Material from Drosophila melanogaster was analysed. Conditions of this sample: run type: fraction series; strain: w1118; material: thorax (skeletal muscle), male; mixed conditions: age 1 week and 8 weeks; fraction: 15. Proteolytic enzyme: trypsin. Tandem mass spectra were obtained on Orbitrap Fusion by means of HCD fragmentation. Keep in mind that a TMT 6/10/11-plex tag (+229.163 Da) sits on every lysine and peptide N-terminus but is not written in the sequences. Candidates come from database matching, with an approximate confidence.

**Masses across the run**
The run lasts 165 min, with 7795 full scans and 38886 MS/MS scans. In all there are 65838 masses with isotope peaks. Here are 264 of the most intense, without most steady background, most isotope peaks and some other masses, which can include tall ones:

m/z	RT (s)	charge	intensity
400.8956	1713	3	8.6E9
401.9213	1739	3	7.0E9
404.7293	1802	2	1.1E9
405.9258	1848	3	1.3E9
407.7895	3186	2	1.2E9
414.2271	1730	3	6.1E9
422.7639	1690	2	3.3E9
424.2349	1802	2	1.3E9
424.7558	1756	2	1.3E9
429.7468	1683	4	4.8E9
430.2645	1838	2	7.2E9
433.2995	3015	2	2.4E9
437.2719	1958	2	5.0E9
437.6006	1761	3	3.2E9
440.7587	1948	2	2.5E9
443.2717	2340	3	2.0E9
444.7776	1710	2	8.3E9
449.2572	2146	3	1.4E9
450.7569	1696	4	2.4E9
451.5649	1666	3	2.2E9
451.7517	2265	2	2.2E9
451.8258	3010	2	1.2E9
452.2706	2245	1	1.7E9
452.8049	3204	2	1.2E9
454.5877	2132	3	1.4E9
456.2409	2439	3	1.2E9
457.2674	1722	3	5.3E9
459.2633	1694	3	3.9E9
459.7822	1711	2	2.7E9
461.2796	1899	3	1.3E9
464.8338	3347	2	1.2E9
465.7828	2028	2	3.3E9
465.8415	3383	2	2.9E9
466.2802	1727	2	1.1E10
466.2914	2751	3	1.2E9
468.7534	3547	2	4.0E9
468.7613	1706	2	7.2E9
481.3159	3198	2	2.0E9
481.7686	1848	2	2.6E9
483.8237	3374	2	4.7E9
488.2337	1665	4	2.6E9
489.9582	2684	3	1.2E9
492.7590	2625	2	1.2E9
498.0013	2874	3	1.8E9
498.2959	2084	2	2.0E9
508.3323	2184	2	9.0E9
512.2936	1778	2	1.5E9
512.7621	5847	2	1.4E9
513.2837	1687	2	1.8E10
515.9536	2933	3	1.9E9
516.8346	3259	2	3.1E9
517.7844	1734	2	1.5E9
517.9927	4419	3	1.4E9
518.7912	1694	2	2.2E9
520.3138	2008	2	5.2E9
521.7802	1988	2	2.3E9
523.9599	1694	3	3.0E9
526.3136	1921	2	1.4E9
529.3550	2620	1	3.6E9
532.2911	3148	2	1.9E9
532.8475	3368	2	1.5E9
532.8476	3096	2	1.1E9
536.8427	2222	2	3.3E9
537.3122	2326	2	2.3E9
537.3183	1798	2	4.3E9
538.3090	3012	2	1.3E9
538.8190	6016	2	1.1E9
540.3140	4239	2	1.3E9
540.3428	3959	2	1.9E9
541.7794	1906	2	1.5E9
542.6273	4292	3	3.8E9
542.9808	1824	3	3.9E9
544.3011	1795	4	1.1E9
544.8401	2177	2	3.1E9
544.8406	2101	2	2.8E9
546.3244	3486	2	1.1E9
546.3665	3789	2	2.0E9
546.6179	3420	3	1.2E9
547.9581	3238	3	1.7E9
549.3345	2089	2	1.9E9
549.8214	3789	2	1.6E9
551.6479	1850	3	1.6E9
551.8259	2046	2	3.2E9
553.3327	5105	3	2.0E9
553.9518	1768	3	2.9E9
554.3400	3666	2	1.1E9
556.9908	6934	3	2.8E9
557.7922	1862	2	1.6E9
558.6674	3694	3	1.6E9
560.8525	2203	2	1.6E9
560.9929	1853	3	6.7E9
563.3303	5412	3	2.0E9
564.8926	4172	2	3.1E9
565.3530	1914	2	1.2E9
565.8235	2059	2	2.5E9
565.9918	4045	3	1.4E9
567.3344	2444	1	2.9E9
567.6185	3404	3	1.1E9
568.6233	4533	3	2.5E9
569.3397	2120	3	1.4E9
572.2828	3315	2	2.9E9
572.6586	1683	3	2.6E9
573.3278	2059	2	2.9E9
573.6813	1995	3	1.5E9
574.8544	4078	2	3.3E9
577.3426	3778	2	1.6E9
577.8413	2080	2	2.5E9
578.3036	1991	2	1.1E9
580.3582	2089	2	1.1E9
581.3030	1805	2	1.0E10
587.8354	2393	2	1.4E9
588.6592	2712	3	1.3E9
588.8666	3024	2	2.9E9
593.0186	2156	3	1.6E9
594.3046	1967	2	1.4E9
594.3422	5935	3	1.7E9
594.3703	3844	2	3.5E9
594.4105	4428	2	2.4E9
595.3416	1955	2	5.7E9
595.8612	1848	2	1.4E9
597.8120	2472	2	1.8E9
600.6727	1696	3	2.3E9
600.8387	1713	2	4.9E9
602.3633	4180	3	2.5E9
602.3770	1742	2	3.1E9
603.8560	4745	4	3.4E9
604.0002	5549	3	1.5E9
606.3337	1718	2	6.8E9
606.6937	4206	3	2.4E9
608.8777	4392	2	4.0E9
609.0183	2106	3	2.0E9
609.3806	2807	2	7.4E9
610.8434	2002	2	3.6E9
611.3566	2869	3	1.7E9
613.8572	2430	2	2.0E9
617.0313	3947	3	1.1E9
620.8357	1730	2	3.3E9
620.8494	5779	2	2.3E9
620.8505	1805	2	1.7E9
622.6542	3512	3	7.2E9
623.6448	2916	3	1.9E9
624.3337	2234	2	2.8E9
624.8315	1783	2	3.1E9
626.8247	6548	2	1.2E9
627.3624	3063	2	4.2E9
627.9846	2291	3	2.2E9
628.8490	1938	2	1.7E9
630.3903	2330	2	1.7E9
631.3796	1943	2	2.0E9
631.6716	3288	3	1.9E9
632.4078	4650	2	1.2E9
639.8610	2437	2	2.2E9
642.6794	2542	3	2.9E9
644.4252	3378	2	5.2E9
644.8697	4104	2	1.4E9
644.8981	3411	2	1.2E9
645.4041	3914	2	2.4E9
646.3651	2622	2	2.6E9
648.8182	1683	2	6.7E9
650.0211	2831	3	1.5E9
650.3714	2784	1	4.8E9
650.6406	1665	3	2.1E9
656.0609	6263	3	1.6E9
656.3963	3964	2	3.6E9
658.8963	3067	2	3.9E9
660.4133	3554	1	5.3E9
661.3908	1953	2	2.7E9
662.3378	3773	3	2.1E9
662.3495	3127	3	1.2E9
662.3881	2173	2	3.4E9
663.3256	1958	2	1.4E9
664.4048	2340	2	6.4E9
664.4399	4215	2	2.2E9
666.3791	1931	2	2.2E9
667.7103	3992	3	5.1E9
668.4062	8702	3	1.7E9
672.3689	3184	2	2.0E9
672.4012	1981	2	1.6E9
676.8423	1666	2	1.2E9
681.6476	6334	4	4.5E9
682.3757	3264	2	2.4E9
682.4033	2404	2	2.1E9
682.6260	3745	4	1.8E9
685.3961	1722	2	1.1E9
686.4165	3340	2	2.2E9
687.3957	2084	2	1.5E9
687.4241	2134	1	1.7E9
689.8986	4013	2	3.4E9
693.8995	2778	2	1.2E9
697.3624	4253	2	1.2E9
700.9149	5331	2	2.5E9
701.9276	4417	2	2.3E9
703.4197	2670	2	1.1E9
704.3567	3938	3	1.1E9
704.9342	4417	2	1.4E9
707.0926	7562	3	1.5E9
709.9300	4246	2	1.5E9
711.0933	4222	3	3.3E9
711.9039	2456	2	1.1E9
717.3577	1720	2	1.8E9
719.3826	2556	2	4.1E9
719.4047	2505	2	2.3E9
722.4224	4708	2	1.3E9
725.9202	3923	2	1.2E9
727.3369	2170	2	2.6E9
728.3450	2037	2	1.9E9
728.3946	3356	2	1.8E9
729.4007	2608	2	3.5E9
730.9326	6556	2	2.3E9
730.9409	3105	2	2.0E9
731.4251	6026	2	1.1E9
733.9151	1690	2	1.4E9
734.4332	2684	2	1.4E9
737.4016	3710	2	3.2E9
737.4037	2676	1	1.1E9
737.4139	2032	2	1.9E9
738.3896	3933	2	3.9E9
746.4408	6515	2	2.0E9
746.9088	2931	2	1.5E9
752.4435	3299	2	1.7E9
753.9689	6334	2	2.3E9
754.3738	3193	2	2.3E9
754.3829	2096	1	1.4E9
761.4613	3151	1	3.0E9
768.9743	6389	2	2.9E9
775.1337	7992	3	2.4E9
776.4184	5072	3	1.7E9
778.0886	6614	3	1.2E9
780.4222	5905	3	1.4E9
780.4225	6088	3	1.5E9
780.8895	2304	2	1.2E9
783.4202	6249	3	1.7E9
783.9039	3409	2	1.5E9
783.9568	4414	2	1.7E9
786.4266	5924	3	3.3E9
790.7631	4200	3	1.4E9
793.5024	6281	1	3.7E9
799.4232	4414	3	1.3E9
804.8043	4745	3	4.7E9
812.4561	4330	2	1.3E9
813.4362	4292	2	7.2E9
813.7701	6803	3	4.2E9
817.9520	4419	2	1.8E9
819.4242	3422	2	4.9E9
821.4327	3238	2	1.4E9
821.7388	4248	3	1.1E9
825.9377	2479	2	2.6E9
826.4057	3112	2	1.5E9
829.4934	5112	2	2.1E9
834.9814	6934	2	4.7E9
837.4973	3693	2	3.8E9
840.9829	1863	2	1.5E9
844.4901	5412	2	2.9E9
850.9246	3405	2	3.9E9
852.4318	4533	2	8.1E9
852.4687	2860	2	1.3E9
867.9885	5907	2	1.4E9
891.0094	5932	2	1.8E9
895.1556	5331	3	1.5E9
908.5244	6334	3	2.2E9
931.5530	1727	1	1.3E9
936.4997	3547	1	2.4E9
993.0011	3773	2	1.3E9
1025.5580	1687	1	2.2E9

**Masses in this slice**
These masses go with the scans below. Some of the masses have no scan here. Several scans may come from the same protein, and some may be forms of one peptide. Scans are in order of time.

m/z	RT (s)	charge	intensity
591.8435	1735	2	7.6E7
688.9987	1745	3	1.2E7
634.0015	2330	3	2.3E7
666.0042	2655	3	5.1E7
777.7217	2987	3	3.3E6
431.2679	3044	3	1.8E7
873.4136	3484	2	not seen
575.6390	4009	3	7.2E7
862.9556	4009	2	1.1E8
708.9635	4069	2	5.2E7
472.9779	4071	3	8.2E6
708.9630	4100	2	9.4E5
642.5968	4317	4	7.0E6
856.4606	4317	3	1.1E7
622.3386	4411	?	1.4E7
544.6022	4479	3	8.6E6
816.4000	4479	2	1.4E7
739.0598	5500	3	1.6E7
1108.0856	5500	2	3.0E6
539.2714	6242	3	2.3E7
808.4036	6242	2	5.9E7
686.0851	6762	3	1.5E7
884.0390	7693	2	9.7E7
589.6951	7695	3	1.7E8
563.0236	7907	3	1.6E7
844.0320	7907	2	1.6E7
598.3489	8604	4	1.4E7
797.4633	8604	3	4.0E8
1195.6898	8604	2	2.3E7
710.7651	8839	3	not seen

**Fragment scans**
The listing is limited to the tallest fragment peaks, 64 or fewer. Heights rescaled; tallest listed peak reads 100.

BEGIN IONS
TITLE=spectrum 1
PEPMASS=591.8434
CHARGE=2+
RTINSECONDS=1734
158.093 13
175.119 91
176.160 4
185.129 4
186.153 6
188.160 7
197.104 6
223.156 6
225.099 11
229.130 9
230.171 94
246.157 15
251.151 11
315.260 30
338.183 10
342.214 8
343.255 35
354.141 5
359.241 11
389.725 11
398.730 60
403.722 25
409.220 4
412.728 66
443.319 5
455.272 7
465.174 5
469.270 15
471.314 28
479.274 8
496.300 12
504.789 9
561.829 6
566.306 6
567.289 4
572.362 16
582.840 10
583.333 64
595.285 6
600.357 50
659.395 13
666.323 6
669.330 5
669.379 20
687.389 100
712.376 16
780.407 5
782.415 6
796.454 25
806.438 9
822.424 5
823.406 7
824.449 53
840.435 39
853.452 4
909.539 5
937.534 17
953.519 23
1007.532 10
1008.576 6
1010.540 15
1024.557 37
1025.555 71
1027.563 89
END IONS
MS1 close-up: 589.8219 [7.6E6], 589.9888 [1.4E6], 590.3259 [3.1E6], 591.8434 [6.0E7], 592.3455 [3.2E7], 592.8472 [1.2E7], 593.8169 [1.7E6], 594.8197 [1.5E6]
Sequence: LQESHLAR (prob. 99%)
From: Protein MIX23 (CG15881-RA, B5X542)
Matched peaks: 175.12: y1 +R | 246.16: y2 +A | 359.24: y3 +L | 496.30: y4 +H | 583.33: y5 +S | 712.38: y6 +E | 840.44: y7 +Q | 343.26: b1 +L | 471.31: b2 +Q | 600.36: b3 +E | 687.39: b4 +S | 824.45: b5 +H | 412.73: b5++ | 937.53: b6 +L | 469.27: b6++ | 1008.58: b7 +A | 504.79: b7++ | 158.09: y1-NH3 | 229.13: y2-NH3 | 342.21: y3-NH3 | 479.27: y4-NH3 | 566.31: y5-NH3 | 822.42: y7-H2O | 823.41: y7-NH3 | 669.38: b4-H2O | 806.44: b5-H2O | 403.72: b5-H2O++ | 315.26: a1 | 443.32: a2 | 572.36: a3 | 659.40: a4 | 796.45: a5 | 909.54: a6 | 582.84: precursor-H2O++ | 185.13: internal-LA | 197.10: internal-SH-CO | 223.16: internal-HL-CO | 225.10: internal-SH | 251.15: internal-HL | 338.18: internal-SHL | 354.14: internal-ESH | 409.22: internal-SHLA | 230.17: intact tag

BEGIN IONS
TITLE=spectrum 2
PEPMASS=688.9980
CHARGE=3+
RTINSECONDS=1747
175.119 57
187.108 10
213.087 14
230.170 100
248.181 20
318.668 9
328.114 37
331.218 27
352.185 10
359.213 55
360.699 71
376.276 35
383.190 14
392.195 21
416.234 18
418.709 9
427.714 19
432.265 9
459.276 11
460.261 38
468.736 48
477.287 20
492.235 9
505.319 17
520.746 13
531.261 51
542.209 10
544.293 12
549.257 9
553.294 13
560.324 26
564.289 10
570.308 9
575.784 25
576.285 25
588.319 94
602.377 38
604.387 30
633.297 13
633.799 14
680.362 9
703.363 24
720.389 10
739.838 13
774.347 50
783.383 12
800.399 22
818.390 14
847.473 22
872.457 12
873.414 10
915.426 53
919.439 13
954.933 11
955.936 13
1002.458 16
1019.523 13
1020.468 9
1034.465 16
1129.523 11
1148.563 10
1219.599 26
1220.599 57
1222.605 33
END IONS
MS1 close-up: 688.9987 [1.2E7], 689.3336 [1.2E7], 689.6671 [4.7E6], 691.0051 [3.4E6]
Sequence: ETQPDDVDTDNQFRR (prob. 99%)
From: Protein MIX23 (CG15881-RA, B5X542)
Matched peaks: 175.12: y1 +R | 331.22: y2 +R | 720.39: y5 +NQF | 360.70: y5++ | 468.74: y7++ +TD | 575.78: y9++ +VD | 633.30: y10++ +D | 359.21: b1 +E | 460.26: b2 +T | 588.32: b3 +Q | 800.40: b5 +PD | 915.43: b6 +D | 1129.52: b8 +VD | 703.36: y5-NH3 | 352.19: y5-NH3++ | 818.39: y6-NH3 | 919.44: y7-NH3 | 1034.47: y8-NH3 | 570.31: b3-H2O | 432.27: a2 | 560.32: a3 | 213.09: internal-PD | 328.11: internal-PDD | 542.21: internal-PDDVD | 230.17: intact tag | 576.29: y9++ 13C | 633.80: y10++ 13C

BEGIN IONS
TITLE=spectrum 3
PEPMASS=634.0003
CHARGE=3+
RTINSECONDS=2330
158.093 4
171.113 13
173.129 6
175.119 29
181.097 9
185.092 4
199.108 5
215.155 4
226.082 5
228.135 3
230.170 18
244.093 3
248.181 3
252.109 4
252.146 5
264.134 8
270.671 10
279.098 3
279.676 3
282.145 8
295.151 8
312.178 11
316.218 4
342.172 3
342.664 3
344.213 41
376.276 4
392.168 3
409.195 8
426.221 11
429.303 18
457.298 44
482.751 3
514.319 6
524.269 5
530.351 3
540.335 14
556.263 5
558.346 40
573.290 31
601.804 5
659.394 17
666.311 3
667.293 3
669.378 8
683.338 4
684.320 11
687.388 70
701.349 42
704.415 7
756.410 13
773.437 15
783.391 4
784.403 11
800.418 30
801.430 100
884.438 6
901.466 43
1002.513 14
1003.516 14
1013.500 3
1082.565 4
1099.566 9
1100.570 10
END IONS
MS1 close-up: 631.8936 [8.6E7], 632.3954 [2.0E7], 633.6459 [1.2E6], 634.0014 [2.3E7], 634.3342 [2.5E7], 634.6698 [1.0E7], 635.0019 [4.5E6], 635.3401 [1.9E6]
Sequence: NITENPTTVQFNHR (prob. 99%)
From: RE54691p (Dmel\CG3803, Q9W1F5)
Matched peaks: 175.12: y1 +R | 312.18: y2 +H | 426.22: y3 +N | 573.29: y4 +F | 701.35: y5 +Q | 800.42: y6 +V | 901.47: y7 +T | 1002.51: y8 +T | 1099.57: y9 +P | 344.21: b1 +N | 457.30: b2 +I | 558.35: b3 +T | 687.39: b4 +E | 801.43: b5 +N | 158.09: y1-NH3 | 295.15: y2-NH3 | 409.20: y3-NH3 | 556.26: y4-NH3 | 684.32: y5-NH3 | 342.66: y5-NH3++ | 783.39: y6-NH3 | 884.44: y7-NH3 | 540.34: b3-H2O | 669.38: b4-H2O | 784.40: b5-NH3 | 1082.57: b8-H2O | 316.22: a1 | 429.30: a2 | 530.35: a3 | 659.39: a4 | 773.44: a5 | 171.11: internal-PT-CO | 181.10: internal-PT-H2O | 199.11: internal-PT | 226.08: internal-EN-H2O | 228.14: internal-VQ | 244.09: internal-EN | 252.11: internal-NH | 230.17: intact tag | 1003.52: y8 13C | 1100.57: y9 13C

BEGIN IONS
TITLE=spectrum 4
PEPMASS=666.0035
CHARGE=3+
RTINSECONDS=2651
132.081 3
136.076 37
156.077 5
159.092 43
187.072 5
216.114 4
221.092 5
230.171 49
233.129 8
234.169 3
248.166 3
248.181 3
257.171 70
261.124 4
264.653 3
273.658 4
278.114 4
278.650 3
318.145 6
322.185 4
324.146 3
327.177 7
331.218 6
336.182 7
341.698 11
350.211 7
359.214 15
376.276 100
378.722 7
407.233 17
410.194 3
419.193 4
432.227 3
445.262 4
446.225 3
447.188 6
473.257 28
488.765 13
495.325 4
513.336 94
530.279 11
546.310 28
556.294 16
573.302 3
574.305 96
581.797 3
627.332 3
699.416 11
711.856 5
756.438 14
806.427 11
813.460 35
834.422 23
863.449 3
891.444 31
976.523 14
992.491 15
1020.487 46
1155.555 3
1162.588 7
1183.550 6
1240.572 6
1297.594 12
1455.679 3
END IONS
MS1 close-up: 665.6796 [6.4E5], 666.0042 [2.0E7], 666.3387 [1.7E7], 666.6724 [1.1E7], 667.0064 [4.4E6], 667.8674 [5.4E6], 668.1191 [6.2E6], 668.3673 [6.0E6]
Sequence: ENTPYGEYGGWHK (prob. 99%)
From: Kinesin light chain (Klc, P46824)
Matched peaks: 376.28: y1 +K | 513.34: y2 +H | 257.17: y2++ | 699.42: y3 +W | 350.21: y3++ | 756.44: y4 +G | 378.72: y4++ | 813.46: y5 +G | 407.23: y5++ | 976.52: y6 +Y | 488.77: y6++ | 1162.59: y8 +GE | 581.80: y8++ | 711.86: y10++ +PY | 359.21: b1 +E | 473.26: b2 +N | 574.31: b3 +T | 834.42: b5 +PY | 891.44: b6 +G | 1020.49: b7 +E | 1183.55: b8 +Y | 1240.57: b9 +G | 1297.59: b10 +G | 495.33: y2-H2O | 341.70: y3-NH3++ | 556.29: b3-H2O | 331.22: a1 | 445.26: a2 | 546.31: a3 | 806.43: a5 | 863.45: a6 | 992.49: a7 | 1155.56: a8 | 187.07: internal-GE | 221.09: internal-YG | 233.13: internal-PY-CO | 261.12: internal-PY | 278.11: internal-YGG | 318.15: internal-PYG | 324.15: internal-WH | 419.19: internal-TPYG | 447.19: internal-PYGE | 136.08: immonium Y | 159.09: immonium W | 230.17: intact tag

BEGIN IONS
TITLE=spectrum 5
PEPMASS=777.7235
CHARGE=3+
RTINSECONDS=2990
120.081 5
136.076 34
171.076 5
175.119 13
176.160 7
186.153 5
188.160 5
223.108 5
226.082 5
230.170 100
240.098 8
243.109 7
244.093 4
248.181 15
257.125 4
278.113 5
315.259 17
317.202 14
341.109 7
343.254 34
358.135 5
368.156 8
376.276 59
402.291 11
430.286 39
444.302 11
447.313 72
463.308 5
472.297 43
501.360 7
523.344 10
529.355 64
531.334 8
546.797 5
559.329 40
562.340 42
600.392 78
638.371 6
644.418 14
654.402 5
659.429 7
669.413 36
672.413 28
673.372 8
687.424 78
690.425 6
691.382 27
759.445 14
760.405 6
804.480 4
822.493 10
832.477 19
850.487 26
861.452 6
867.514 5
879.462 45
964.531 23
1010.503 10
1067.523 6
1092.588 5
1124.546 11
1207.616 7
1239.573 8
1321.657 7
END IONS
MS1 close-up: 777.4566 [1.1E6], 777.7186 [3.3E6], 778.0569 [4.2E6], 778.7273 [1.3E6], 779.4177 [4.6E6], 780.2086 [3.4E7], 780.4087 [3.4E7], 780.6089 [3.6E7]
Sequence: SIVASYNQDGGMTSEDAK (prob. 99%)
From: Myosin-VIIa (ck, Q9V3Z6)
Matched peaks: 376.28: y1 +K | 447.31: y2 +A | 562.34: y3 +D | 691.38: y4 +E | 879.46: y6 +TS | 1010.50: y7 +M | 1067.52: y8 +G | 1124.55: y9 +G | 1239.57: y10 +D | 317.20: b1 +S | 430.29: b2 +I | 529.36: b3 +V | 600.39: b4 +A | 687.42: b5 +S | 850.49: b6 +Y | 964.53: b7 +N | 1092.59: b8 +Q | 1207.62: b9 +D | 1321.66: b11 +GG | 673.37: y4-H2O | 760.41: y5-H2O | 861.45: y6-H2O | 669.41: b5-H2O | 832.48: b6-H2O | 402.29: a2 | 501.36: a3 | 659.43: a5 | 822.49: a6 | 243.11: internal-NQ | 244.09: internal-QD | 278.11: internal-YN | 358.14: internal-NQD | 136.08: immonium Y | 230.17: intact tag

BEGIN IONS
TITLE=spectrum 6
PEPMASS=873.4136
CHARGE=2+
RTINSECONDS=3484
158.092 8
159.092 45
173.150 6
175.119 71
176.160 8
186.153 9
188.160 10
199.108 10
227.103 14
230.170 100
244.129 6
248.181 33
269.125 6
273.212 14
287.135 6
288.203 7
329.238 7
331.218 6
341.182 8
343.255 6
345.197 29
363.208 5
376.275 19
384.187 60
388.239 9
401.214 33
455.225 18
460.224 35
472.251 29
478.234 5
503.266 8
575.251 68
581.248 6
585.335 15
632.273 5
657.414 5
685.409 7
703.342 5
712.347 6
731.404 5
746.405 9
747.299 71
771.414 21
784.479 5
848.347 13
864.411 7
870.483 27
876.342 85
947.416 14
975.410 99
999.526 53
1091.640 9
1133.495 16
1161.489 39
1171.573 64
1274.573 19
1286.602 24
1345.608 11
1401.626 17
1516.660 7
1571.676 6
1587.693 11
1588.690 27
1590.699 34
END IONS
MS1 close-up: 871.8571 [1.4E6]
Sequence: DDDGDEVWLAPER (prob. 99%)
From: Myosin-VIIa (ck, Q9V3Z6)
Matched peaks: 175.12: y1 +R | 401.21: y3 +PE | 472.25: y4 +A | 585.34: y5 +L | 771.41: y6 +W | 870.48: y7 +V | 999.53: y8 +E | 1171.57: y10 +GD | 1286.60: y11 +D | 1401.63: y12 +D | 345.20: b1 +D | 460.22: b2 +D | 575.25: b3 +D | 632.27: b4 +G | 747.30: b5 +D | 876.34: b6 +E | 975.41: b7 +V | 1161.49: b8 +W | 1274.57: b9 +L | 1345.61: b10 +A | 158.09: y1-NH3 | 287.14: y2-NH3 | 384.19: y3-NH3 | 455.23: y4-NH3 | 848.35: a6 | 947.42: a7 | 1133.50: a8 | 864.41: precursor-H2O++ | 199.11: internal-PE-CO | 227.10: internal-PE | 159.09: immonium W | 230.17: intact tag

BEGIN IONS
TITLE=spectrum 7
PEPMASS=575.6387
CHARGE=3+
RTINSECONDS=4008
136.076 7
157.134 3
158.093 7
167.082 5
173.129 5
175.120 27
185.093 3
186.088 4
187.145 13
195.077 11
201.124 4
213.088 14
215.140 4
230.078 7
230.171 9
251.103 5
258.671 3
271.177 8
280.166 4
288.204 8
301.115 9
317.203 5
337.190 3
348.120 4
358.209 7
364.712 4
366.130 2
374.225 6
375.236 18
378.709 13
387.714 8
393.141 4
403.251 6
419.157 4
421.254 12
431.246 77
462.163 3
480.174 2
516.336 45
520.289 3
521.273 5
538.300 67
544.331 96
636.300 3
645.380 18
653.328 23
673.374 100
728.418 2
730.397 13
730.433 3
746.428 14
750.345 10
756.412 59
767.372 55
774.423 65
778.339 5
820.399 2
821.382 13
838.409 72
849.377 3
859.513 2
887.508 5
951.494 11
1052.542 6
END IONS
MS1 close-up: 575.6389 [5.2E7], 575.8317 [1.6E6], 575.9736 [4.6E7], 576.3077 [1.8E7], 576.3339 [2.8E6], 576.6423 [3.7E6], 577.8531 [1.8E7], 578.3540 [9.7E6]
Sequence: SGGIETLANDYSLR (prob. 99%)
From: Hsc70Cb, isoform G (Hsp110, M9MSL3)
Matched peaks: 175.12: y1 +R | 288.20: y2 +L | 375.24: y3 +S | 538.30: y4 +Y | 653.33: y5 +D | 767.37: y6 +N | 838.41: y7 +A | 951.49: y8 +L | 1052.54: y9 +T | 317.20: b1 +S | 374.23: b2 +G | 431.25: b3 +G | 544.33: b4 +I | 673.37: b5 +E | 774.42: b6 +T | 887.51: b7 +L | 158.09: y1-NH3 | 271.18: y2-NH3 | 358.21: y3-NH3 | 520.29: y4-H2O | 521.27: y4-NH3 | 636.30: y5-NH3 | 750.35: y6-NH3 | 820.40: y7-H2O | 821.38: y7-NH3 | 756.41: b6-H2O | 403.25: a3 | 516.34: a4 | 645.38: a5 | 746.43: a6 | 859.51: a7 | 173.13: internal-SL-CO | 186.09: internal-AN | 187.15: internal-TL-CO | 201.12: internal-SL | 215.14: internal-TL | 230.08: internal-ND | 251.10: internal-YS | 301.12: internal-AND | 348.12: internal-DYS-H2O | 366.13: internal-DYS | 393.14: internal-NDY | 480.17: internal-NDYS | 136.08: immonium Y | 230.17: intact tag

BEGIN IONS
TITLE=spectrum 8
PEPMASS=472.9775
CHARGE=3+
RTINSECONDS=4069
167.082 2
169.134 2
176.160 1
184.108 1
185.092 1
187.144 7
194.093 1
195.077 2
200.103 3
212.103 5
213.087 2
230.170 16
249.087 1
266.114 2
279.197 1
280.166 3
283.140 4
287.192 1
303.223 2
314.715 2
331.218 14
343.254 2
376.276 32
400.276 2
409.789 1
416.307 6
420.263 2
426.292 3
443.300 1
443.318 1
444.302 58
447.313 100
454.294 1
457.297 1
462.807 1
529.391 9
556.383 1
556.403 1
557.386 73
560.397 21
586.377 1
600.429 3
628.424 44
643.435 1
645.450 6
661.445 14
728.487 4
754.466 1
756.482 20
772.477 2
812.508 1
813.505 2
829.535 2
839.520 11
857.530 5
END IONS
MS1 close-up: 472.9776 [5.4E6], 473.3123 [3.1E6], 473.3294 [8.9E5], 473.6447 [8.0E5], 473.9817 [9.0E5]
Sequence: TLIAQTIAK (prob. 99%)
From: Caseinolytic protease chaperone subunit, isoform C (ClpX, A0A0B4LID7)
Matched peaks: 376.28: y1 +K | 447.31: y2 +A | 560.40: y3 +I | 661.45: y4 +T | 331.22: b1 +T | 444.30: b2 +L | 557.39: b3 +I | 628.42: b4 +A | 756.48: b5 +Q | 857.53: b6 +T | 643.44: y4-H2O | 772.48: y5-NH3 | 426.29: b2-H2O | 839.52: b6-H2O | 303.22: a1 | 416.31: a2 | 529.39: a3 | 600.43: a4 | 728.49: a5 | 829.54: a6 | 200.10: internal-AQ | 230.17: intact tag

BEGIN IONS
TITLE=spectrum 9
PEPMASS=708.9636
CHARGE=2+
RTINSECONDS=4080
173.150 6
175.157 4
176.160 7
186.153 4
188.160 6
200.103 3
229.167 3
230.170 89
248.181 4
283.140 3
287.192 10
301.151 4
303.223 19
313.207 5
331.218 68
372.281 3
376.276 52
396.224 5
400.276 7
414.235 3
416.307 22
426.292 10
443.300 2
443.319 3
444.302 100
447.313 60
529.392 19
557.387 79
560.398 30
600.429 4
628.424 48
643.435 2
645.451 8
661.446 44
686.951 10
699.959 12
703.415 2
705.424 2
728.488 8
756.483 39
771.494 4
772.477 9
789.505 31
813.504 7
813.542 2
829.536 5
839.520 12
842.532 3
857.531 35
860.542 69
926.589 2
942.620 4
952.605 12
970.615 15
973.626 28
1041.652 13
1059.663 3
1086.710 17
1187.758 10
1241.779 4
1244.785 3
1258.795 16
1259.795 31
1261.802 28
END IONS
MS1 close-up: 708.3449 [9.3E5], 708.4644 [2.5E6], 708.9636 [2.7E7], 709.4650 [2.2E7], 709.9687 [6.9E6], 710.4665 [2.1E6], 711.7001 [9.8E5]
Same neutral mass as scan 8, at another charge and at about the same time. The peaks in common include scan 8's b3, b4, b5, b6, y1, y2, y3 and y4.
Sequence: TLIAQTIAK (prob. 99%)
From: Caseinolytic protease chaperone subunit, isoform C (ClpX, A0A0B4LID7)
Matched peaks: 376.28: y1 +K | 447.31: y2 +A | 560.40: y3 +I | 661.45: y4 +T | 789.51: y5 +Q | 860.54: y6 +A | 973.63: y7 +I | 1086.71: y8 +L | 331.22: b1 +T | 444.30: b2 +L | 557.39: b3 +I | 628.42: b4 +A | 756.48: b5 +Q | 857.53: b6 +T | 970.62: b7 +I | 1041.65: b8 +A | 643.44: y4-H2O | 771.49: y5-H2O | 772.48: y5-NH3 | 842.53: y6-H2O | 426.29: b2-H2O | 839.52: b6-H2O | 952.61: b7-H2O | 303.22: a1 | 416.31: a2 | 529.39: a3 | 600.43: a4 | 728.49: a5 | 829.54: a6 | 942.62: a7 | 699.96: precursor-H2O++ | 200.10: internal-AQ | 283.14: internal-AQT-H2O | 301.15: internal-AQT | 414.24: internal-IAQT | 230.17: intact tag

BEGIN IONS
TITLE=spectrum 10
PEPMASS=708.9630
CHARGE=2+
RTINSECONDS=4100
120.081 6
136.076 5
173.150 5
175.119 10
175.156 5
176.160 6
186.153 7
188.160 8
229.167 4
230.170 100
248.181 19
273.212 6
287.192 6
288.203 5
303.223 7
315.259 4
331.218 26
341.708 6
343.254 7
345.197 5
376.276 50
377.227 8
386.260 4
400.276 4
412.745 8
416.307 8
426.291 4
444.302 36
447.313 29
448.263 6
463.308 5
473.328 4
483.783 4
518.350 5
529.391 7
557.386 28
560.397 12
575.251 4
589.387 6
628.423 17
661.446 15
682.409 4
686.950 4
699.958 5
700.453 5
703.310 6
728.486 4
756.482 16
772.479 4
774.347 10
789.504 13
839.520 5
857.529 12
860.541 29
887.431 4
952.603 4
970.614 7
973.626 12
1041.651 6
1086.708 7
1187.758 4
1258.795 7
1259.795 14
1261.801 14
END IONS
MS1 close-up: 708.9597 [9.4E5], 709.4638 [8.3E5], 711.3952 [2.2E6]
The same neutral mass as scan 8, in a different charge state. Shared peaks include that scan's b3, b4, b5, b6, y1, y2, y3 and y4.
Sequence: TLIAQTIAK (prob. 99%)
From: Caseinolytic protease chaperone subunit, isoform C (ClpX, A0A0B4LID7)
Matched peaks: 376.28: y1 +K | 447.31: y2 +A | 560.40: y3 +I | 661.45: y4 +T | 789.50: y5 +Q | 860.54: y6 +A | 973.63: y7 +I | 1086.71: y8 +L | 331.22: b1 +T | 444.30: b2 +L | 557.39: b3 +I | 628.42: b4 +A | 756.48: b5 +Q | 857.53: b6 +T | 970.61: b7 +I | 1041.65: b8 +A | 772.48: y5-NH3 | 426.29: b2-H2O | 839.52: b6-H2O | 952.60: b7-H2O | 303.22: a1 | 416.31: a2 | 529.39: a3 | 728.49: a5 | 699.96: precursor-H2O++ | 700.45: precursor-NH3++ | 230.17: intact tag

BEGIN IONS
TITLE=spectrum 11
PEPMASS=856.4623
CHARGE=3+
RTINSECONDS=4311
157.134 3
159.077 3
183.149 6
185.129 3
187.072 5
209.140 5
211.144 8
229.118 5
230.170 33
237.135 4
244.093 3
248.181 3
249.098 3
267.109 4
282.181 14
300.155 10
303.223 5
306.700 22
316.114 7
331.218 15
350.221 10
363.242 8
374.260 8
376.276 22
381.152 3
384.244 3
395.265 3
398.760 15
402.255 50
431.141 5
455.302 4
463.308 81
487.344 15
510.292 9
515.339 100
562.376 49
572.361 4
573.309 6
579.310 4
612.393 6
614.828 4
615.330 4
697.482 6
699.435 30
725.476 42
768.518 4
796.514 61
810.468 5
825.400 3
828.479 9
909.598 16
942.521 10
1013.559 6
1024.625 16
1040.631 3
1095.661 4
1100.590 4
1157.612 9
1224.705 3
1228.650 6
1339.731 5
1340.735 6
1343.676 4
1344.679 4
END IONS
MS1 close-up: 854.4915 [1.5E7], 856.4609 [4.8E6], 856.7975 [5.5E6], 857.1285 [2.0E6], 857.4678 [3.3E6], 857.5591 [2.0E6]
Sequence: TALPLAIDAEDAGSANEHVSK (prob. 99%)
From: Rh50, isoform D (Rh50, A0A6M3Q9I2)
Matched peaks: 376.28: y1 +K | 463.31: y2 +S | 562.38: y3 +V | 699.44: y4 +H | 350.22: y4++ | 828.48: y5 +E | 942.52: y6 +N | 1013.56: y7 +A | 1100.59: y8 +S | 1157.61: y9 +G | 579.31: y9++ | 1228.65: y10 +A | 614.83: y10++ | 1343.68: y11 +D | 331.22: b1 +T | 402.26: b2 +A | 515.34: b3 +L | 612.39: b4 +P | 725.48: b5 +L | 796.51: b6 +A | 909.60: b7 +I | 1024.63: b8 +D | 1095.66: b9 +A | 1224.71: b10 +E | 1339.73: b11 +D | 810.47: y5-H2O | 384.24: b2-H2O | 303.22: a1 | 374.26: a2 | 487.34: a3 | 697.48: a5 | 768.52: a6 | 157.13: internal-AL-CO | 159.08: internal-SA | 183.15: internal-LP-CO | 185.13: internal-AL | 187.07: internal-DA | 209.14: internal-HV-CO | 211.14: internal-LP | 229.12: internal-ID | 237.14: internal-HV | 244.09: internal-NE | 249.10: internal-EH-H2O | 267.11: internal-EH | 282.18: internal-ALP | 300.16: internal-AID | 316.11: internal-DAE | 381.15: internal-NEH | 395.27: internal-ALPL | 431.14: internal-DAED | 510.29: internal-PLAID | 230.17: intact tag | 615.33: y10++ 13C | 1340.74: b11 13C | 1344.68: y11 13C

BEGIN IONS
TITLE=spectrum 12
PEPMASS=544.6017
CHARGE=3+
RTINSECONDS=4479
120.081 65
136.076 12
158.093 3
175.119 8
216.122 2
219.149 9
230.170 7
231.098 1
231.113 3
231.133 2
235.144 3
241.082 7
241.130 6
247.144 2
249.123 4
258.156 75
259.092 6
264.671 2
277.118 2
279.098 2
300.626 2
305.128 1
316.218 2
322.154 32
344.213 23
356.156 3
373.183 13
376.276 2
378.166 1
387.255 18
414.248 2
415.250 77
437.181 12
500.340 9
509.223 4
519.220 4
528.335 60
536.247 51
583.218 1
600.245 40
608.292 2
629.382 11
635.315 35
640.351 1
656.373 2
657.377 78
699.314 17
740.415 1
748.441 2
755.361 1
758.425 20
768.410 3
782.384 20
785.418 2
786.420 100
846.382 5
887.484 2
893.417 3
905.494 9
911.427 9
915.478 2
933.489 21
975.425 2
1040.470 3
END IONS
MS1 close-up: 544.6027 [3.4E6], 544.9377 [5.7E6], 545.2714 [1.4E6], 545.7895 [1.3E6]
Sequence: NALEEFVYDM(ox)R (prob. 99%)
From: Hsc70Cb, isoform G (Hsp110, M9MSL3)
Matched peaks: 175.12: y1 +R | 322.15: y2 +M(ox) | 437.18: y3 +D | 600.25: y4 +Y | 300.63: y4++ | 699.31: y5 +V | 846.38: y6 +F | 975.43: y7 +E | 344.21: b1 +N | 415.25: b2 +A | 528.34: b3 +L | 657.38: b4 +E | 786.42: b5 +E | 933.49: b6 +F | 158.09: y1-NH3 | 258.16: y2-CH4SO | 305.13: y2-NH3 | 373.18: y3-CH4SO | 536.25: y4-CH4SO | 583.22: y4-NH3 | 635.32: y5-CH4SO | 782.38: y6-CH4SO | 911.43: y7-CH4SO | 1040.47: y8-CH4SO | 640.35: b4-NH3 | 768.41: b5-H2O | 915.48: b6-H2O | 316.22: a1 | 387.26: a2 | 500.34: a3 | 629.38: a4 | 758.43: a5 | 905.49: a6 | 219.15: internal-FV-CO | 231.10: internal-EE-CO | 241.08: internal-EE-H2O | 247.14: internal-FV | 249.12: internal-EF-CO | 259.09: internal-EE | 277.12: internal-EF | 279.10: internal-YD | 378.17: internal-VYD | 120.08: immonium F | 136.08: immonium Y | 230.17: intact tag

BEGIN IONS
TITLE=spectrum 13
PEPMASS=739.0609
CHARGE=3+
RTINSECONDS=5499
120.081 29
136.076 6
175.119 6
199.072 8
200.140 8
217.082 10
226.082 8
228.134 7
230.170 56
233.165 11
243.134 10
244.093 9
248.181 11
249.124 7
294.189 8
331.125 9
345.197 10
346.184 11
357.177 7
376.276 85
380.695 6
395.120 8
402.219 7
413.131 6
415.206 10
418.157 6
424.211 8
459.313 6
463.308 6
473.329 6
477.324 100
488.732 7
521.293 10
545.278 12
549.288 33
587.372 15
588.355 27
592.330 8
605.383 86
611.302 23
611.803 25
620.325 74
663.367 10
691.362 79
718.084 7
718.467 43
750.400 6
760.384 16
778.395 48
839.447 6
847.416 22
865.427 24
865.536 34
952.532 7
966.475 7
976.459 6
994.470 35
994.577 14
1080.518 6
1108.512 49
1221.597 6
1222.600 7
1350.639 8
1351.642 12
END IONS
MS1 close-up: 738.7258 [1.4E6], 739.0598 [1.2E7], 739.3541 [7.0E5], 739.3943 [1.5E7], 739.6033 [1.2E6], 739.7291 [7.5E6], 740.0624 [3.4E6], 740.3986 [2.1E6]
Sequence: DGFAASSENLEFLQTK (prob. 99%)
From: Nedd8-activating enzyme E1 catalytic subunit (Uba3, Q9V6U8)
Matched peaks: 376.28: y1 +K | 477.32: y2 +T | 605.38: y3 +Q | 718.47: y4 +L | 865.54: y5 +F | 994.58: y6 +E | 345.20: b1 +D | 402.22: b2 +G | 549.29: b3 +F | 620.33: b4 +A | 691.36: b5 +A | 778.40: b6 +S | 865.43: b7 +S | 994.47: b8 +E | 1108.51: b9 +N | 1221.60: b10 +L | 1350.64: b11 +E | 459.31: y2-H2O | 587.37: y3-H2O | 588.36: y3-NH3 | 294.19: y3-H2O++ | 760.38: b6-H2O | 847.42: b7-H2O | 976.46: b8-H2O | 521.29: a3 | 592.33: a4 | 663.37: a5 | 750.40: a6 | 966.48: a8 | 1080.52: a9 | 199.07: internal-SE-H2O | 200.14: internal-NL-CO | 217.08: internal-SE | 226.08: internal-EN-H2O | 228.13: internal-NL | 243.13: internal-LE | 244.09: internal-EN | 331.13: internal-SEN | 357.18: internal-ENL | 418.16: internal-SSEN | 120.08: immonium F | 230.17: intact tag | 1222.60: b10 13C | 1351.64: b11 13C

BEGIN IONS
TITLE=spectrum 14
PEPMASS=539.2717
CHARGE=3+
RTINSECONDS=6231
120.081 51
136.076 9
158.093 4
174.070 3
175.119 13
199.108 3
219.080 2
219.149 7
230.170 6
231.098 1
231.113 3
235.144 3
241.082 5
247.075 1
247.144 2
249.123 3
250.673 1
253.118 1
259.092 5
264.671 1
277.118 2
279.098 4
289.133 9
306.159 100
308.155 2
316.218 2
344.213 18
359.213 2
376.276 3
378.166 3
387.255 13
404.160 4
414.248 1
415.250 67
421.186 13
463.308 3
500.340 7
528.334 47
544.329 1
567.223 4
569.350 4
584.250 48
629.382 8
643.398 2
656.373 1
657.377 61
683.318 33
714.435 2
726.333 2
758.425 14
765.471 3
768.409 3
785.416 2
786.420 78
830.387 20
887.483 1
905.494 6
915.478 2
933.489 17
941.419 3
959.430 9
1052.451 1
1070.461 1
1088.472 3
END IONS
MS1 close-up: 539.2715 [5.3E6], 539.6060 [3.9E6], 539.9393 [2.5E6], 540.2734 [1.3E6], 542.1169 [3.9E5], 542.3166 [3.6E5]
Compared with scan 12, the neutral mass is about 15.99 Da lighter. Recurring here: scan 12's b1, b2, b3, b4, b5, b6 and y1. Moved by the same mass: scan 12's y2 to 306.16, y3 to 421.19, y4 to 584.25, y5 to 683.32, y6 to 830.39.
Sequence: NALEEFVYDMR (prob. 99%)
From: Hsc70Cb, isoform G (Hsp110, M9MSL3)
Matched peaks: 175.12: y1 +R | 306.16: y2 +M | 421.19: y3 +D | 584.25: y4 +Y | 683.32: y5 +V | 830.39: y6 +F | 959.43: y7 +E | 1088.47: y8 +E | 344.21: b1 +N | 415.25: b2 +A | 528.33: b3 +L | 657.38: b4 +E | 786.42: b5 +E | 933.49: b6 +F | 158.09: y1-NH3 | 289.13: y2-NH3 | 404.16: y3-NH3 | 567.22: y4-NH3 | 941.42: y7-H2O | 1070.46: y8-H2O | 768.41: b5-H2O | 915.48: b6-H2O | 316.22: a1 | 387.26: a2 | 500.34: a3 | 629.38: a4 | 758.43: a5 | 905.49: a6 | 219.08: internal-DM-CO | 219.15: internal-FV-CO | 231.10: internal-EE-CO | 241.08: internal-EE-H2O | 247.08: internal-DM | 247.14: internal-FV | 249.12: internal-EF-CO | 259.09: internal-EE | 277.12: internal-EF | 279.10: internal-YD | 378.17: internal-VYD | 120.08: immonium F | 136.08: immonium Y | 230.17: intact tag

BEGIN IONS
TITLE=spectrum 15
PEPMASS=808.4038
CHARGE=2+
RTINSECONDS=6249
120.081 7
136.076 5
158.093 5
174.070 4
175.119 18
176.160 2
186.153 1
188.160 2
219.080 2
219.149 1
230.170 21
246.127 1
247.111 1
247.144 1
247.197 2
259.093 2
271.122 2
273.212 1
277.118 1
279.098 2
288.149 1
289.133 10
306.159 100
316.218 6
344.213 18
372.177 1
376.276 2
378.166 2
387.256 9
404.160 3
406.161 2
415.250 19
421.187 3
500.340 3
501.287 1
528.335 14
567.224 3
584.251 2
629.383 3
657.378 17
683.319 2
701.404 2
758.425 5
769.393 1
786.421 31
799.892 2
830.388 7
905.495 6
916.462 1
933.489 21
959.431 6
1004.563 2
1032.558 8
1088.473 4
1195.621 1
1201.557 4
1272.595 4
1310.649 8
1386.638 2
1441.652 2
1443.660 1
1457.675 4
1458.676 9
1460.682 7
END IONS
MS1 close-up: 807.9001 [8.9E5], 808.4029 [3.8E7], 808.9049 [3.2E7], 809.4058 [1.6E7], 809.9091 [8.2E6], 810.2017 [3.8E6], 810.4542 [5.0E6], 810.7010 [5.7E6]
Same neutral mass as scan 14, in a different charge state and at about the same time. The peaks in common include scan 14's y1, y2, y3, y4, y5, y6, y7 and y8.
Sequence: NALEEFVYDMR (prob. 99%)
From: Hsc70Cb, isoform G (Hsp110, M9MSL3)
Matched peaks: 175.12: y1 +R | 306.16: y2 +M | 421.19: y3 +D | 584.25: y4 +Y | 683.32: y5 +V | 830.39: y6 +F | 959.43: y7 +E | 1088.47: y8 +E | 1201.56: y9 +L | 1272.60: y10 +A | 344.21: b1 +N | 415.25: b2 +A | 528.34: b3 +L | 657.38: b4 +E | 786.42: b5 +E | 933.49: b6 +F | 1032.56: b7 +V | 1195.62: b8 +Y | 1310.65: b9 +D | 158.09: y1-NH3 | 288.15: y2-H2O | 289.13: y2-NH3 | 404.16: y3-NH3 | 567.22: y4-NH3 | 769.39: b5-NH3 | 916.46: b6-NH3 | 316.22: a1 | 387.26: a2 | 500.34: a3 | 629.38: a4 | 758.43: a5 | 905.50: a6 | 1004.56: a7 | 799.89: precursor-NH3++ | 219.15: internal-FV-CO | 247.14: internal-FV | 259.09: internal-EE | 277.12: internal-EF | 279.10: internal-YD | 372.18: internal-LEE | 378.17: internal-VYD | 406.16: internal-EEF | 120.08: immonium F | 136.08: immonium Y | 230.17: intact tag

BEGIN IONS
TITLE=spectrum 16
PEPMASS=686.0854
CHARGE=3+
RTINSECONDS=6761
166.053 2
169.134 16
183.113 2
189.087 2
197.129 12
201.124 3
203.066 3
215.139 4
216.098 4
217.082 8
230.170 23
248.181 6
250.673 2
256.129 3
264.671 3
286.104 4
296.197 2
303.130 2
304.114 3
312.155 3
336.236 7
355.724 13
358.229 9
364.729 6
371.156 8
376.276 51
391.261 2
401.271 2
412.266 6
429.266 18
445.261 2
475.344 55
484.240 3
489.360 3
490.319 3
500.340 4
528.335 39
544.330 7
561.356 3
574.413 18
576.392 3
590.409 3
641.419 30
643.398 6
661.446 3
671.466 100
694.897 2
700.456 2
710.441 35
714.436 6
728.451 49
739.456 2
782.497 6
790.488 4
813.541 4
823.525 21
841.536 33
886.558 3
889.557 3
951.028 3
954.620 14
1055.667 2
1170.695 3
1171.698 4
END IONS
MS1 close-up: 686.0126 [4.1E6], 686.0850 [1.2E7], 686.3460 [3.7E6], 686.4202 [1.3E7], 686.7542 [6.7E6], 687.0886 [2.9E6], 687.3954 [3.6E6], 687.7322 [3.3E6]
Sequence: QAVLSLLTDSQPVVK (prob. 99%)
From: non-specific serine/threonine protein kinase (Vps15, Q9VHH2)
Matched peaks: 376.28: y1 +K | 475.34: y2 +V | 574.41: y3 +V | 671.47: y4 +P | 336.24: y4++ | 886.56: y6 +SQ | 358.23: b1 +Q | 429.27: b2 +A | 528.34: b3 +V | 641.42: b4 +L | 728.45: b5 +S | 841.54: b6 +L | 954.62: b7 +L | 1055.67: b8 +T | 1170.70: b9 +D | 782.50: y5-NH3 | 710.44: b5-H2O | 823.53: b6-H2O | 401.27: a2 | 500.34: a3 | 700.46: a5 | 813.54: a6 | 169.13: internal-PV-CO | 183.11: internal-LS-H2O | 189.09: internal-TD-CO | 197.13: internal-PV | 201.12: internal-LS | 203.07: internal-DS | 215.14: internal-LT | 216.10: internal-SQ | 217.08: internal-TD | 286.10: internal-TDS-H2O | 296.20: internal-PVV | 304.11: internal-TDS | 230.17: intact tag | 1171.70: b9 13C

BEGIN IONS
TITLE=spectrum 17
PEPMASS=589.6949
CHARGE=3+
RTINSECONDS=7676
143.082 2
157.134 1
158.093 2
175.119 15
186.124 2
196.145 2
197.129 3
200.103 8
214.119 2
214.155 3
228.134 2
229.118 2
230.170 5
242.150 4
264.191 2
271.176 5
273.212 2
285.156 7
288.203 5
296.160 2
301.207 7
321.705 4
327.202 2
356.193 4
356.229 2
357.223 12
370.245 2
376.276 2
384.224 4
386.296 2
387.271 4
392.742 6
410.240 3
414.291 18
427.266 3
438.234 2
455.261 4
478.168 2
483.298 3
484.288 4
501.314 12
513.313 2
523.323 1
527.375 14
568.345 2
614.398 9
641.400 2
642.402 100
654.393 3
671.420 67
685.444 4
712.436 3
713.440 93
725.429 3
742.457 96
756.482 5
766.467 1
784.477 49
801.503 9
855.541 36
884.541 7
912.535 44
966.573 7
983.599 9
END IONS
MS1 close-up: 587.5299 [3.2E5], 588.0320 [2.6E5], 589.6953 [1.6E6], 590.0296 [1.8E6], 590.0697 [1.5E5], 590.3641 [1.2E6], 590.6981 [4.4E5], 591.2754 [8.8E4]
Sequence: ALLDAAQIAGLNVLR (prob. 99%)
From: Hsc70Cb, isoform G (Hsp110, M9MSL3)
Matched peaks: 175.12: y1 +R | 288.20: y2 +L | 387.27: y3 +V | 501.31: y4 +N | 614.40: y5 +L | 671.42: y6 +G | 742.46: y7 +A | 855.54: y8 +I | 983.60: y9 +Q | 301.21: b1 +A | 414.29: b2 +L | 527.38: b3 +L | 642.40: b4 +D | 713.44: b5 +A | 784.48: b6 +A | 912.54: b7 +Q | 158.09: y1-NH3 | 271.18: y2-NH3 | 370.25: y3-NH3 | 484.29: y4-NH3 | 654.39: y6-NH3 | 725.43: y7-NH3 | 966.57: y9-NH3 | 766.47: b6-H2O | 273.21: a1 | 386.30: a2 | 685.44: a5 | 756.48: a6 | 884.54: a7 | 143.08: internal-AA | 186.12: internal-NV-CO | 200.10: internal-AQ | 214.12: internal-NV | 214.16: internal-QI-CO | 228.13: internal-LN | 229.12: internal-LD | 242.15: internal-QI | 285.16: internal-GLN | 327.20: internal-LNV | 356.19: internal-AGLN | 384.22: internal-AAQI | 230.17: intact tag

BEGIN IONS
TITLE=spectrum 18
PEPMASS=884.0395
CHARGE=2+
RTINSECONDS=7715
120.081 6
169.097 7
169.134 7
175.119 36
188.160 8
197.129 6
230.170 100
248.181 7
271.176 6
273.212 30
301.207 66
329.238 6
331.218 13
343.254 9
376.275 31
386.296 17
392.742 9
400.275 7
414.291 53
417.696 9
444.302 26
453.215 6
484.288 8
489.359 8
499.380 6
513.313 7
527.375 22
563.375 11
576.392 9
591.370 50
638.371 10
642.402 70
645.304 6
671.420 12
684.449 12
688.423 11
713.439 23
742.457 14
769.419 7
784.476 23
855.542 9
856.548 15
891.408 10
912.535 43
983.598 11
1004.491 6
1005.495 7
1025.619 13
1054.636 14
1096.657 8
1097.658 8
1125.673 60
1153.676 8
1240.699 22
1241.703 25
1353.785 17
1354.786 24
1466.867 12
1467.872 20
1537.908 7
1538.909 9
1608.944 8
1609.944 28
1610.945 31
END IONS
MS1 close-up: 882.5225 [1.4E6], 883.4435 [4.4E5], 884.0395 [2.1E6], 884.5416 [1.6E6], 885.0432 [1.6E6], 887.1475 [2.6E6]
The same neutral mass as scan 17, in a different charge state. Recurring here: that scan's b5, b6, b7, y1, y6, y7, y8 and y9.
Sequence: ALLDAAQIAGLNVLR (prob. 99%)
From: Hsc70Cb, isoform G (Hsp110, M9MSL3)
Matched peaks: 175.12: y1 +R | 671.42: y6 | 742.46: y7 +A | 855.54: y8 +I | 983.60: y9 +Q | 1054.64: y10 +A | 1125.67: y11 +A | 1240.70: y12 +D | 1353.79: y13 +L | 1466.87: y14 +L | 301.21: b1 +A | 414.29: b2 +L | 527.38: b3 +L | 642.40: b4 +D | 713.44: b5 +A | 784.48: b6 +A | 912.54: b7 +Q | 1025.62: b8 +I | 1096.66: b9 +A | 1153.68: b10 +G | 271.18: y2-NH3 | 484.29: y4-NH3 | 273.21: a1 | 386.30: a2 | 499.38: a3 | 230.17: intact tag | 1097.66: b9 13C | 1241.70: y12 13C | 1354.79: y13 13C | 1467.87: y14 13C

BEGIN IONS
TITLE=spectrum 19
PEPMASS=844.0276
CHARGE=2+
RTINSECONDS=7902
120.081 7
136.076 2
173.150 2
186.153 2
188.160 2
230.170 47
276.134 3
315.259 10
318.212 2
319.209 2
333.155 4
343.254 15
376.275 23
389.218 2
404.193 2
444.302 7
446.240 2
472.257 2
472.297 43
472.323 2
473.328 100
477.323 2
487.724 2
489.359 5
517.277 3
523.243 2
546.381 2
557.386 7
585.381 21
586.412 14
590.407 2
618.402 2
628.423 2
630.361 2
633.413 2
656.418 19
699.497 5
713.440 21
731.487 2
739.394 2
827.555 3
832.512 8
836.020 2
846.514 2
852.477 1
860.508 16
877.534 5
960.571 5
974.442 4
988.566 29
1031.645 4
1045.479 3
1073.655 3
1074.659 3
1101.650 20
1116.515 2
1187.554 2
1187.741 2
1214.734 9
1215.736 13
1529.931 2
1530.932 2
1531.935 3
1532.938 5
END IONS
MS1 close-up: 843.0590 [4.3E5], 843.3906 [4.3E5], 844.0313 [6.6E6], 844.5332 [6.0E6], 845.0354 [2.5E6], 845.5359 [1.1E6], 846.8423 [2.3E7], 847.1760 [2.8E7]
Sequence: LEIAGFQLLPK (prob. 90%)
From: Small ribosomal subunit protein uS9m (mRpS9, Q8SXF0)
Matched peaks: 376.28: y1 +K | 473.33: y2 +P | 586.41: y3 +L | 699.50: y4 +L | 827.56: y5 +Q | 1031.65: y7 +GF | 343.25: b1 +L | 472.30: b2 +E | 585.38: b3 +I | 656.42: b4 +A | 713.44: b5 +G | 860.51: b6 +F | 988.57: b7 +Q | 1101.65: b8 +L | 1214.73: b9 +L | 315.26: a1 | 444.30: a2 | 557.39: a3 | 628.42: a4 | 832.51: a6 | 960.57: a7 | 1073.66: a8 | 276.13: internal-FQ | 333.16: internal-GFQ | 389.22: internal-FQL | 404.19: internal-AGFQ | 446.24: internal-GFQL | 120.08: immonium F | 230.17: intact tag | 1074.66: a8 13C | 1215.74: b9 13C

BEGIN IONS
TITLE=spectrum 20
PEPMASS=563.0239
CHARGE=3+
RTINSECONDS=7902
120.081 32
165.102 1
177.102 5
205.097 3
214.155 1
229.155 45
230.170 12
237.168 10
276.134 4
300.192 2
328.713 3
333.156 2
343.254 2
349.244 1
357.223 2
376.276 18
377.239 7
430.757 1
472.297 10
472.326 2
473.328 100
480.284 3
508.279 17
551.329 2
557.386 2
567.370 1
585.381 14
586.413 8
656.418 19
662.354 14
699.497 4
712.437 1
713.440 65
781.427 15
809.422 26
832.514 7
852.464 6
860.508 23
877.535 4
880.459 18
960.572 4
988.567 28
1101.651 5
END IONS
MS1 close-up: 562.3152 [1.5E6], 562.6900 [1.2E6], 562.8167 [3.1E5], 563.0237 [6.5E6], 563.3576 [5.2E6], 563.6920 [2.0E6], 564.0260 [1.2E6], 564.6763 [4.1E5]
The same neutral mass as scan 19, in a different charge state and at about the same time. The peaks in common include that scan's b5, b6, b7, b8, y1, y2, y3 and y4.
Sequence: LEIAGFQLLPK (prob. 99%)
From: Small ribosomal subunit protein uS9m (mRpS9, Q8SXF0)
Matched peaks: 376.28: y1 +K | 473.33: y2 +P | 237.17: y2++ | 586.41: y3 +L | 699.50: y4 +L | 343.25: b1 +L | 472.30: b2 +E | 585.38: b3 +I | 656.42: b4 +A | 713.44: b5 +G | 860.51: b6 +F | 988.57: b7 +Q | 1101.65: b8 +L | 567.37: b3-H2O | 557.39: a3 | 832.51: a6 | 960.57: a7 | 177.10: internal-GF-CO | 205.10: internal-GF | 276.13: internal-FQ | 333.16: internal-GFQ | 120.08: immonium F | 230.17: intact tag

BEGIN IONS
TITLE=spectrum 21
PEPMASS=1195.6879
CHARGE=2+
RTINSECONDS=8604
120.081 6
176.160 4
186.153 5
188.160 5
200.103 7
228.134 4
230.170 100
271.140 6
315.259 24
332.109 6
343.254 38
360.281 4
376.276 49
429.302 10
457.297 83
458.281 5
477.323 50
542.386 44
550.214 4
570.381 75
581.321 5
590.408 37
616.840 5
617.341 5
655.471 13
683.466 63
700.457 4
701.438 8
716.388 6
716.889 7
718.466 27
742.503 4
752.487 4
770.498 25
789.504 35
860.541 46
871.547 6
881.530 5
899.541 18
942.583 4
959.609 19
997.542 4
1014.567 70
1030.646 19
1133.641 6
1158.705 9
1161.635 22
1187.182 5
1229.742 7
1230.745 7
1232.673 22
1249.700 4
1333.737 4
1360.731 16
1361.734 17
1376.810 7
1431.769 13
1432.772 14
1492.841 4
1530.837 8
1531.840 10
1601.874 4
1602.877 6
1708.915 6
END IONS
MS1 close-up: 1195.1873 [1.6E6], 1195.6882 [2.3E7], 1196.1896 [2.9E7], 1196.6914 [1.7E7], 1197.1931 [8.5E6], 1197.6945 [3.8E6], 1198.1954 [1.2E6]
Sequence: LNLLSEDFAQAVAAQLTK (prob. 99%)
From: Delta(3,5)-Delta(2,4)-dienoyl-CoA isomerase, mitochondrial (Dmel\CG9577, Q9W5W8)
Matched peaks: 376.28: y1 +K | 477.32: y2 +T | 590.41: y3 +L | 718.47: y4 +Q | 789.50: y5 +A | 860.54: y6 +A | 959.61: y7 +V | 1030.65: y8 +A | 1158.71: y9 +Q | 1229.74: y10 +A | 1376.81: y11 +F | 343.25: b1 +L | 457.30: b2 +N | 570.38: b3 +L | 683.47: b4 +L | 770.50: b5 +S | 899.54: b6 +E | 1014.57: b7 +D | 1161.64: b8 +F | 1232.67: b9 +A | 1360.73: b10 +Q | 1431.77: b11 +A | 1530.84: b12 +V | 1601.87: b13 +A | 700.46: y4-H2O | 701.44: y4-NH3 | 942.58: y7-NH3 | 1602.88: y13-H2O | 752.49: b5-H2O | 881.53: b6-H2O | 997.54: b7-NH3 | 315.26: a1 | 429.30: a2 | 542.39: a3 | 655.47: a4 | 742.50: a5 | 871.55: a6 | 1133.64: a8 | 1187.18: precursor-NH3++ | 200.10: internal-AQ | 228.13: internal-NL | 271.14: internal-AQA | 332.11: internal-SED | 120.08: immonium F | 230.17: intact tag | 1230.75: y10 13C | 1361.73: b10 13C | 1432.77: b11 13C | 1531.84: b12 13C

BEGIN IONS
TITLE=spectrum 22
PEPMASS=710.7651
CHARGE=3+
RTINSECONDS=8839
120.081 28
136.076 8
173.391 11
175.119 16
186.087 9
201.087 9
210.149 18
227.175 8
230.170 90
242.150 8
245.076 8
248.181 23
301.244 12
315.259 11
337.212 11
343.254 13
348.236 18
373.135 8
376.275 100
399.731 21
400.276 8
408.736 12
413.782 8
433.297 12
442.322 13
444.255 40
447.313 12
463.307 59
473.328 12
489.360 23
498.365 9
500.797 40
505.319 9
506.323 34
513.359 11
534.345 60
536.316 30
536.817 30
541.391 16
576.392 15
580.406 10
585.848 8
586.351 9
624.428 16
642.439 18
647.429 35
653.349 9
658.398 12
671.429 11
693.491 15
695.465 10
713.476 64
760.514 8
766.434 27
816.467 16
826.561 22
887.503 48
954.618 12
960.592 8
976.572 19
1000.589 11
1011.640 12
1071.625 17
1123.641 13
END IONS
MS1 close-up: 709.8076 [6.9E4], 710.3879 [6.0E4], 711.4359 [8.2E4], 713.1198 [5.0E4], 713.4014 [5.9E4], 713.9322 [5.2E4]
Sequence: DSLLTGALAVAELIASK (prob. 99%)
From: Delta(3,5)-Delta(2,4)-dienoyl-CoA isomerase, mitochondrial (Dmel\CG9577, Q9W5W8)
Matched peaks: 376.28: y1 +K | 463.31: y2 +S | 534.35: y3 +A | 647.43: y4 +I | 760.51: y5 +L | 960.59: y7 +AE | 658.40: b4 | 816.47: b6 +TG | 887.50: b7 +A | 1000.59: b8 +L | 1071.63: b9 +A | 242.15: internal-GAL | 230.17: intact tag

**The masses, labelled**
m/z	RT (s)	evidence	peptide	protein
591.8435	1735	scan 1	LQESHLAR	Protein MIX23 (B5X542)
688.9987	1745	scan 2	ETQPDDVDTDNQFRR	Protein MIX23 (B5X542)
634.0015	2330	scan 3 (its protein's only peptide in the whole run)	NITENPTTVQFNHR	RE54691p (Q9W1F5) (rests on one peptide)
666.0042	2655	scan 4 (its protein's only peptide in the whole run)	ENTPYGEYGGWHK	Klc (rests on one peptide)
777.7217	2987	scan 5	SIVASYNQDGGMTSEDAK	ck
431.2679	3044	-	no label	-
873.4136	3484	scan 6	DDDGDEVWLAPER	ck
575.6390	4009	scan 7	SGGIETLANDYSLR	Hsp110
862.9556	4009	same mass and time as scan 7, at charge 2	SGGIETLANDYSLR	Hsp110
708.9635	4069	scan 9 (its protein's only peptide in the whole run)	TLIAQTIAK	ClpX (rests on one peptide)
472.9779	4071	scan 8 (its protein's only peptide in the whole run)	TLIAQTIAK	ClpX (rests on one peptide)
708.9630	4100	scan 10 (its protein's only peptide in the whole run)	TLIAQTIAK	ClpX (rests on one peptide)
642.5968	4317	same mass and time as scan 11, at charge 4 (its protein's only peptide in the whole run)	TALPLAIDAEDAGSANEHVSK	Rh50 (rests on one peptide)
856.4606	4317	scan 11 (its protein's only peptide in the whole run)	TALPLAIDAEDAGSANEHVSK	Rh50 (rests on one peptide)
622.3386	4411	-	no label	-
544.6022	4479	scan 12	NALEEFVYDM(ox)R	Hsp110
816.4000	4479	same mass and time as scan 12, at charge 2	NALEEFVYDM(ox)R	Hsp110
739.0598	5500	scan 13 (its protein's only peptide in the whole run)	DGFAASSENLEFLQTK	Uba3 (rests on one peptide)
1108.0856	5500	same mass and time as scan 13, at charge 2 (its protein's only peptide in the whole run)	DGFAASSENLEFLQTK	Uba3 (rests on one peptide)
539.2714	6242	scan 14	NALEEFVYDMR	Hsp110
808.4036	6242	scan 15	NALEEFVYDMR	Hsp110
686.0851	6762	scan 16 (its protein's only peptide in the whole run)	QAVLSLLTDSQPVVK	Vps15 (rests on one peptide)
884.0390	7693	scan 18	ALLDAAQIAGLNVLR	Hsp110
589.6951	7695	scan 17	ALLDAAQIAGLNVLR	Hsp110
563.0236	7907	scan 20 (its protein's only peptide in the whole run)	LEIAGFQLLPK	mRpS9 (rests on one peptide)
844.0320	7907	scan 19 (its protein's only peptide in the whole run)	LEIAGFQLLPK	mRpS9 (rests on one peptide)
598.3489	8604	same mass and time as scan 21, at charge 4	LNLLSEDFAQAVAAQLTK	Delta(3,5)-Delta(2,4)-dienoyl-CoA isomerase, mitochondrial (Q9W5W8)
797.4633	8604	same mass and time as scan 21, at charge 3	LNLLSEDFAQAVAAQLTK	Delta(3,5)-Delta(2,4)-dienoyl-CoA isomerase, mitochondrial (Q9W5W8)
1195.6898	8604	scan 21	LNLLSEDFAQAVAAQLTK	Delta(3,5)-Delta(2,4)-dienoyl-CoA isomerase, mitochondrial (Q9W5W8)
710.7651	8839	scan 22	DSLLTGALAVAELIASK	Delta(3,5)-Delta(2,4)-dienoyl-CoA isomerase, mitochondrial (Q9W5W8)

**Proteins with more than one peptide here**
- Scans 1 and 2: 2 peptides of Protein MIX23 (CG15881-RA, B5X542). These scans cover residues 54-61 and 84-98 of its 143 residues.
- Scans 5 and 6: 2 peptides of Myosin-VIIa (ck, Q9V3Z6). These scans cover residues 40-52 and 2033-2050 of its 2167 residues.
- Scans 7, 12, 14, 15, 17 and 18: 3 peptides of Hsc70Cb, isoform G (Hsp110, M9MSL3). These scans cover residues 20-33, 155-169 and 615-625 of its 836 residues.
- Scans 21 and 22: 2 peptides of Delta(3,5)-Delta(2,4)-dienoyl-CoA isomerase, mitochondrial (Dmel\CG9577, Q9W5W8). These scans cover residues 237-253 and 286-303 of its 312 residues.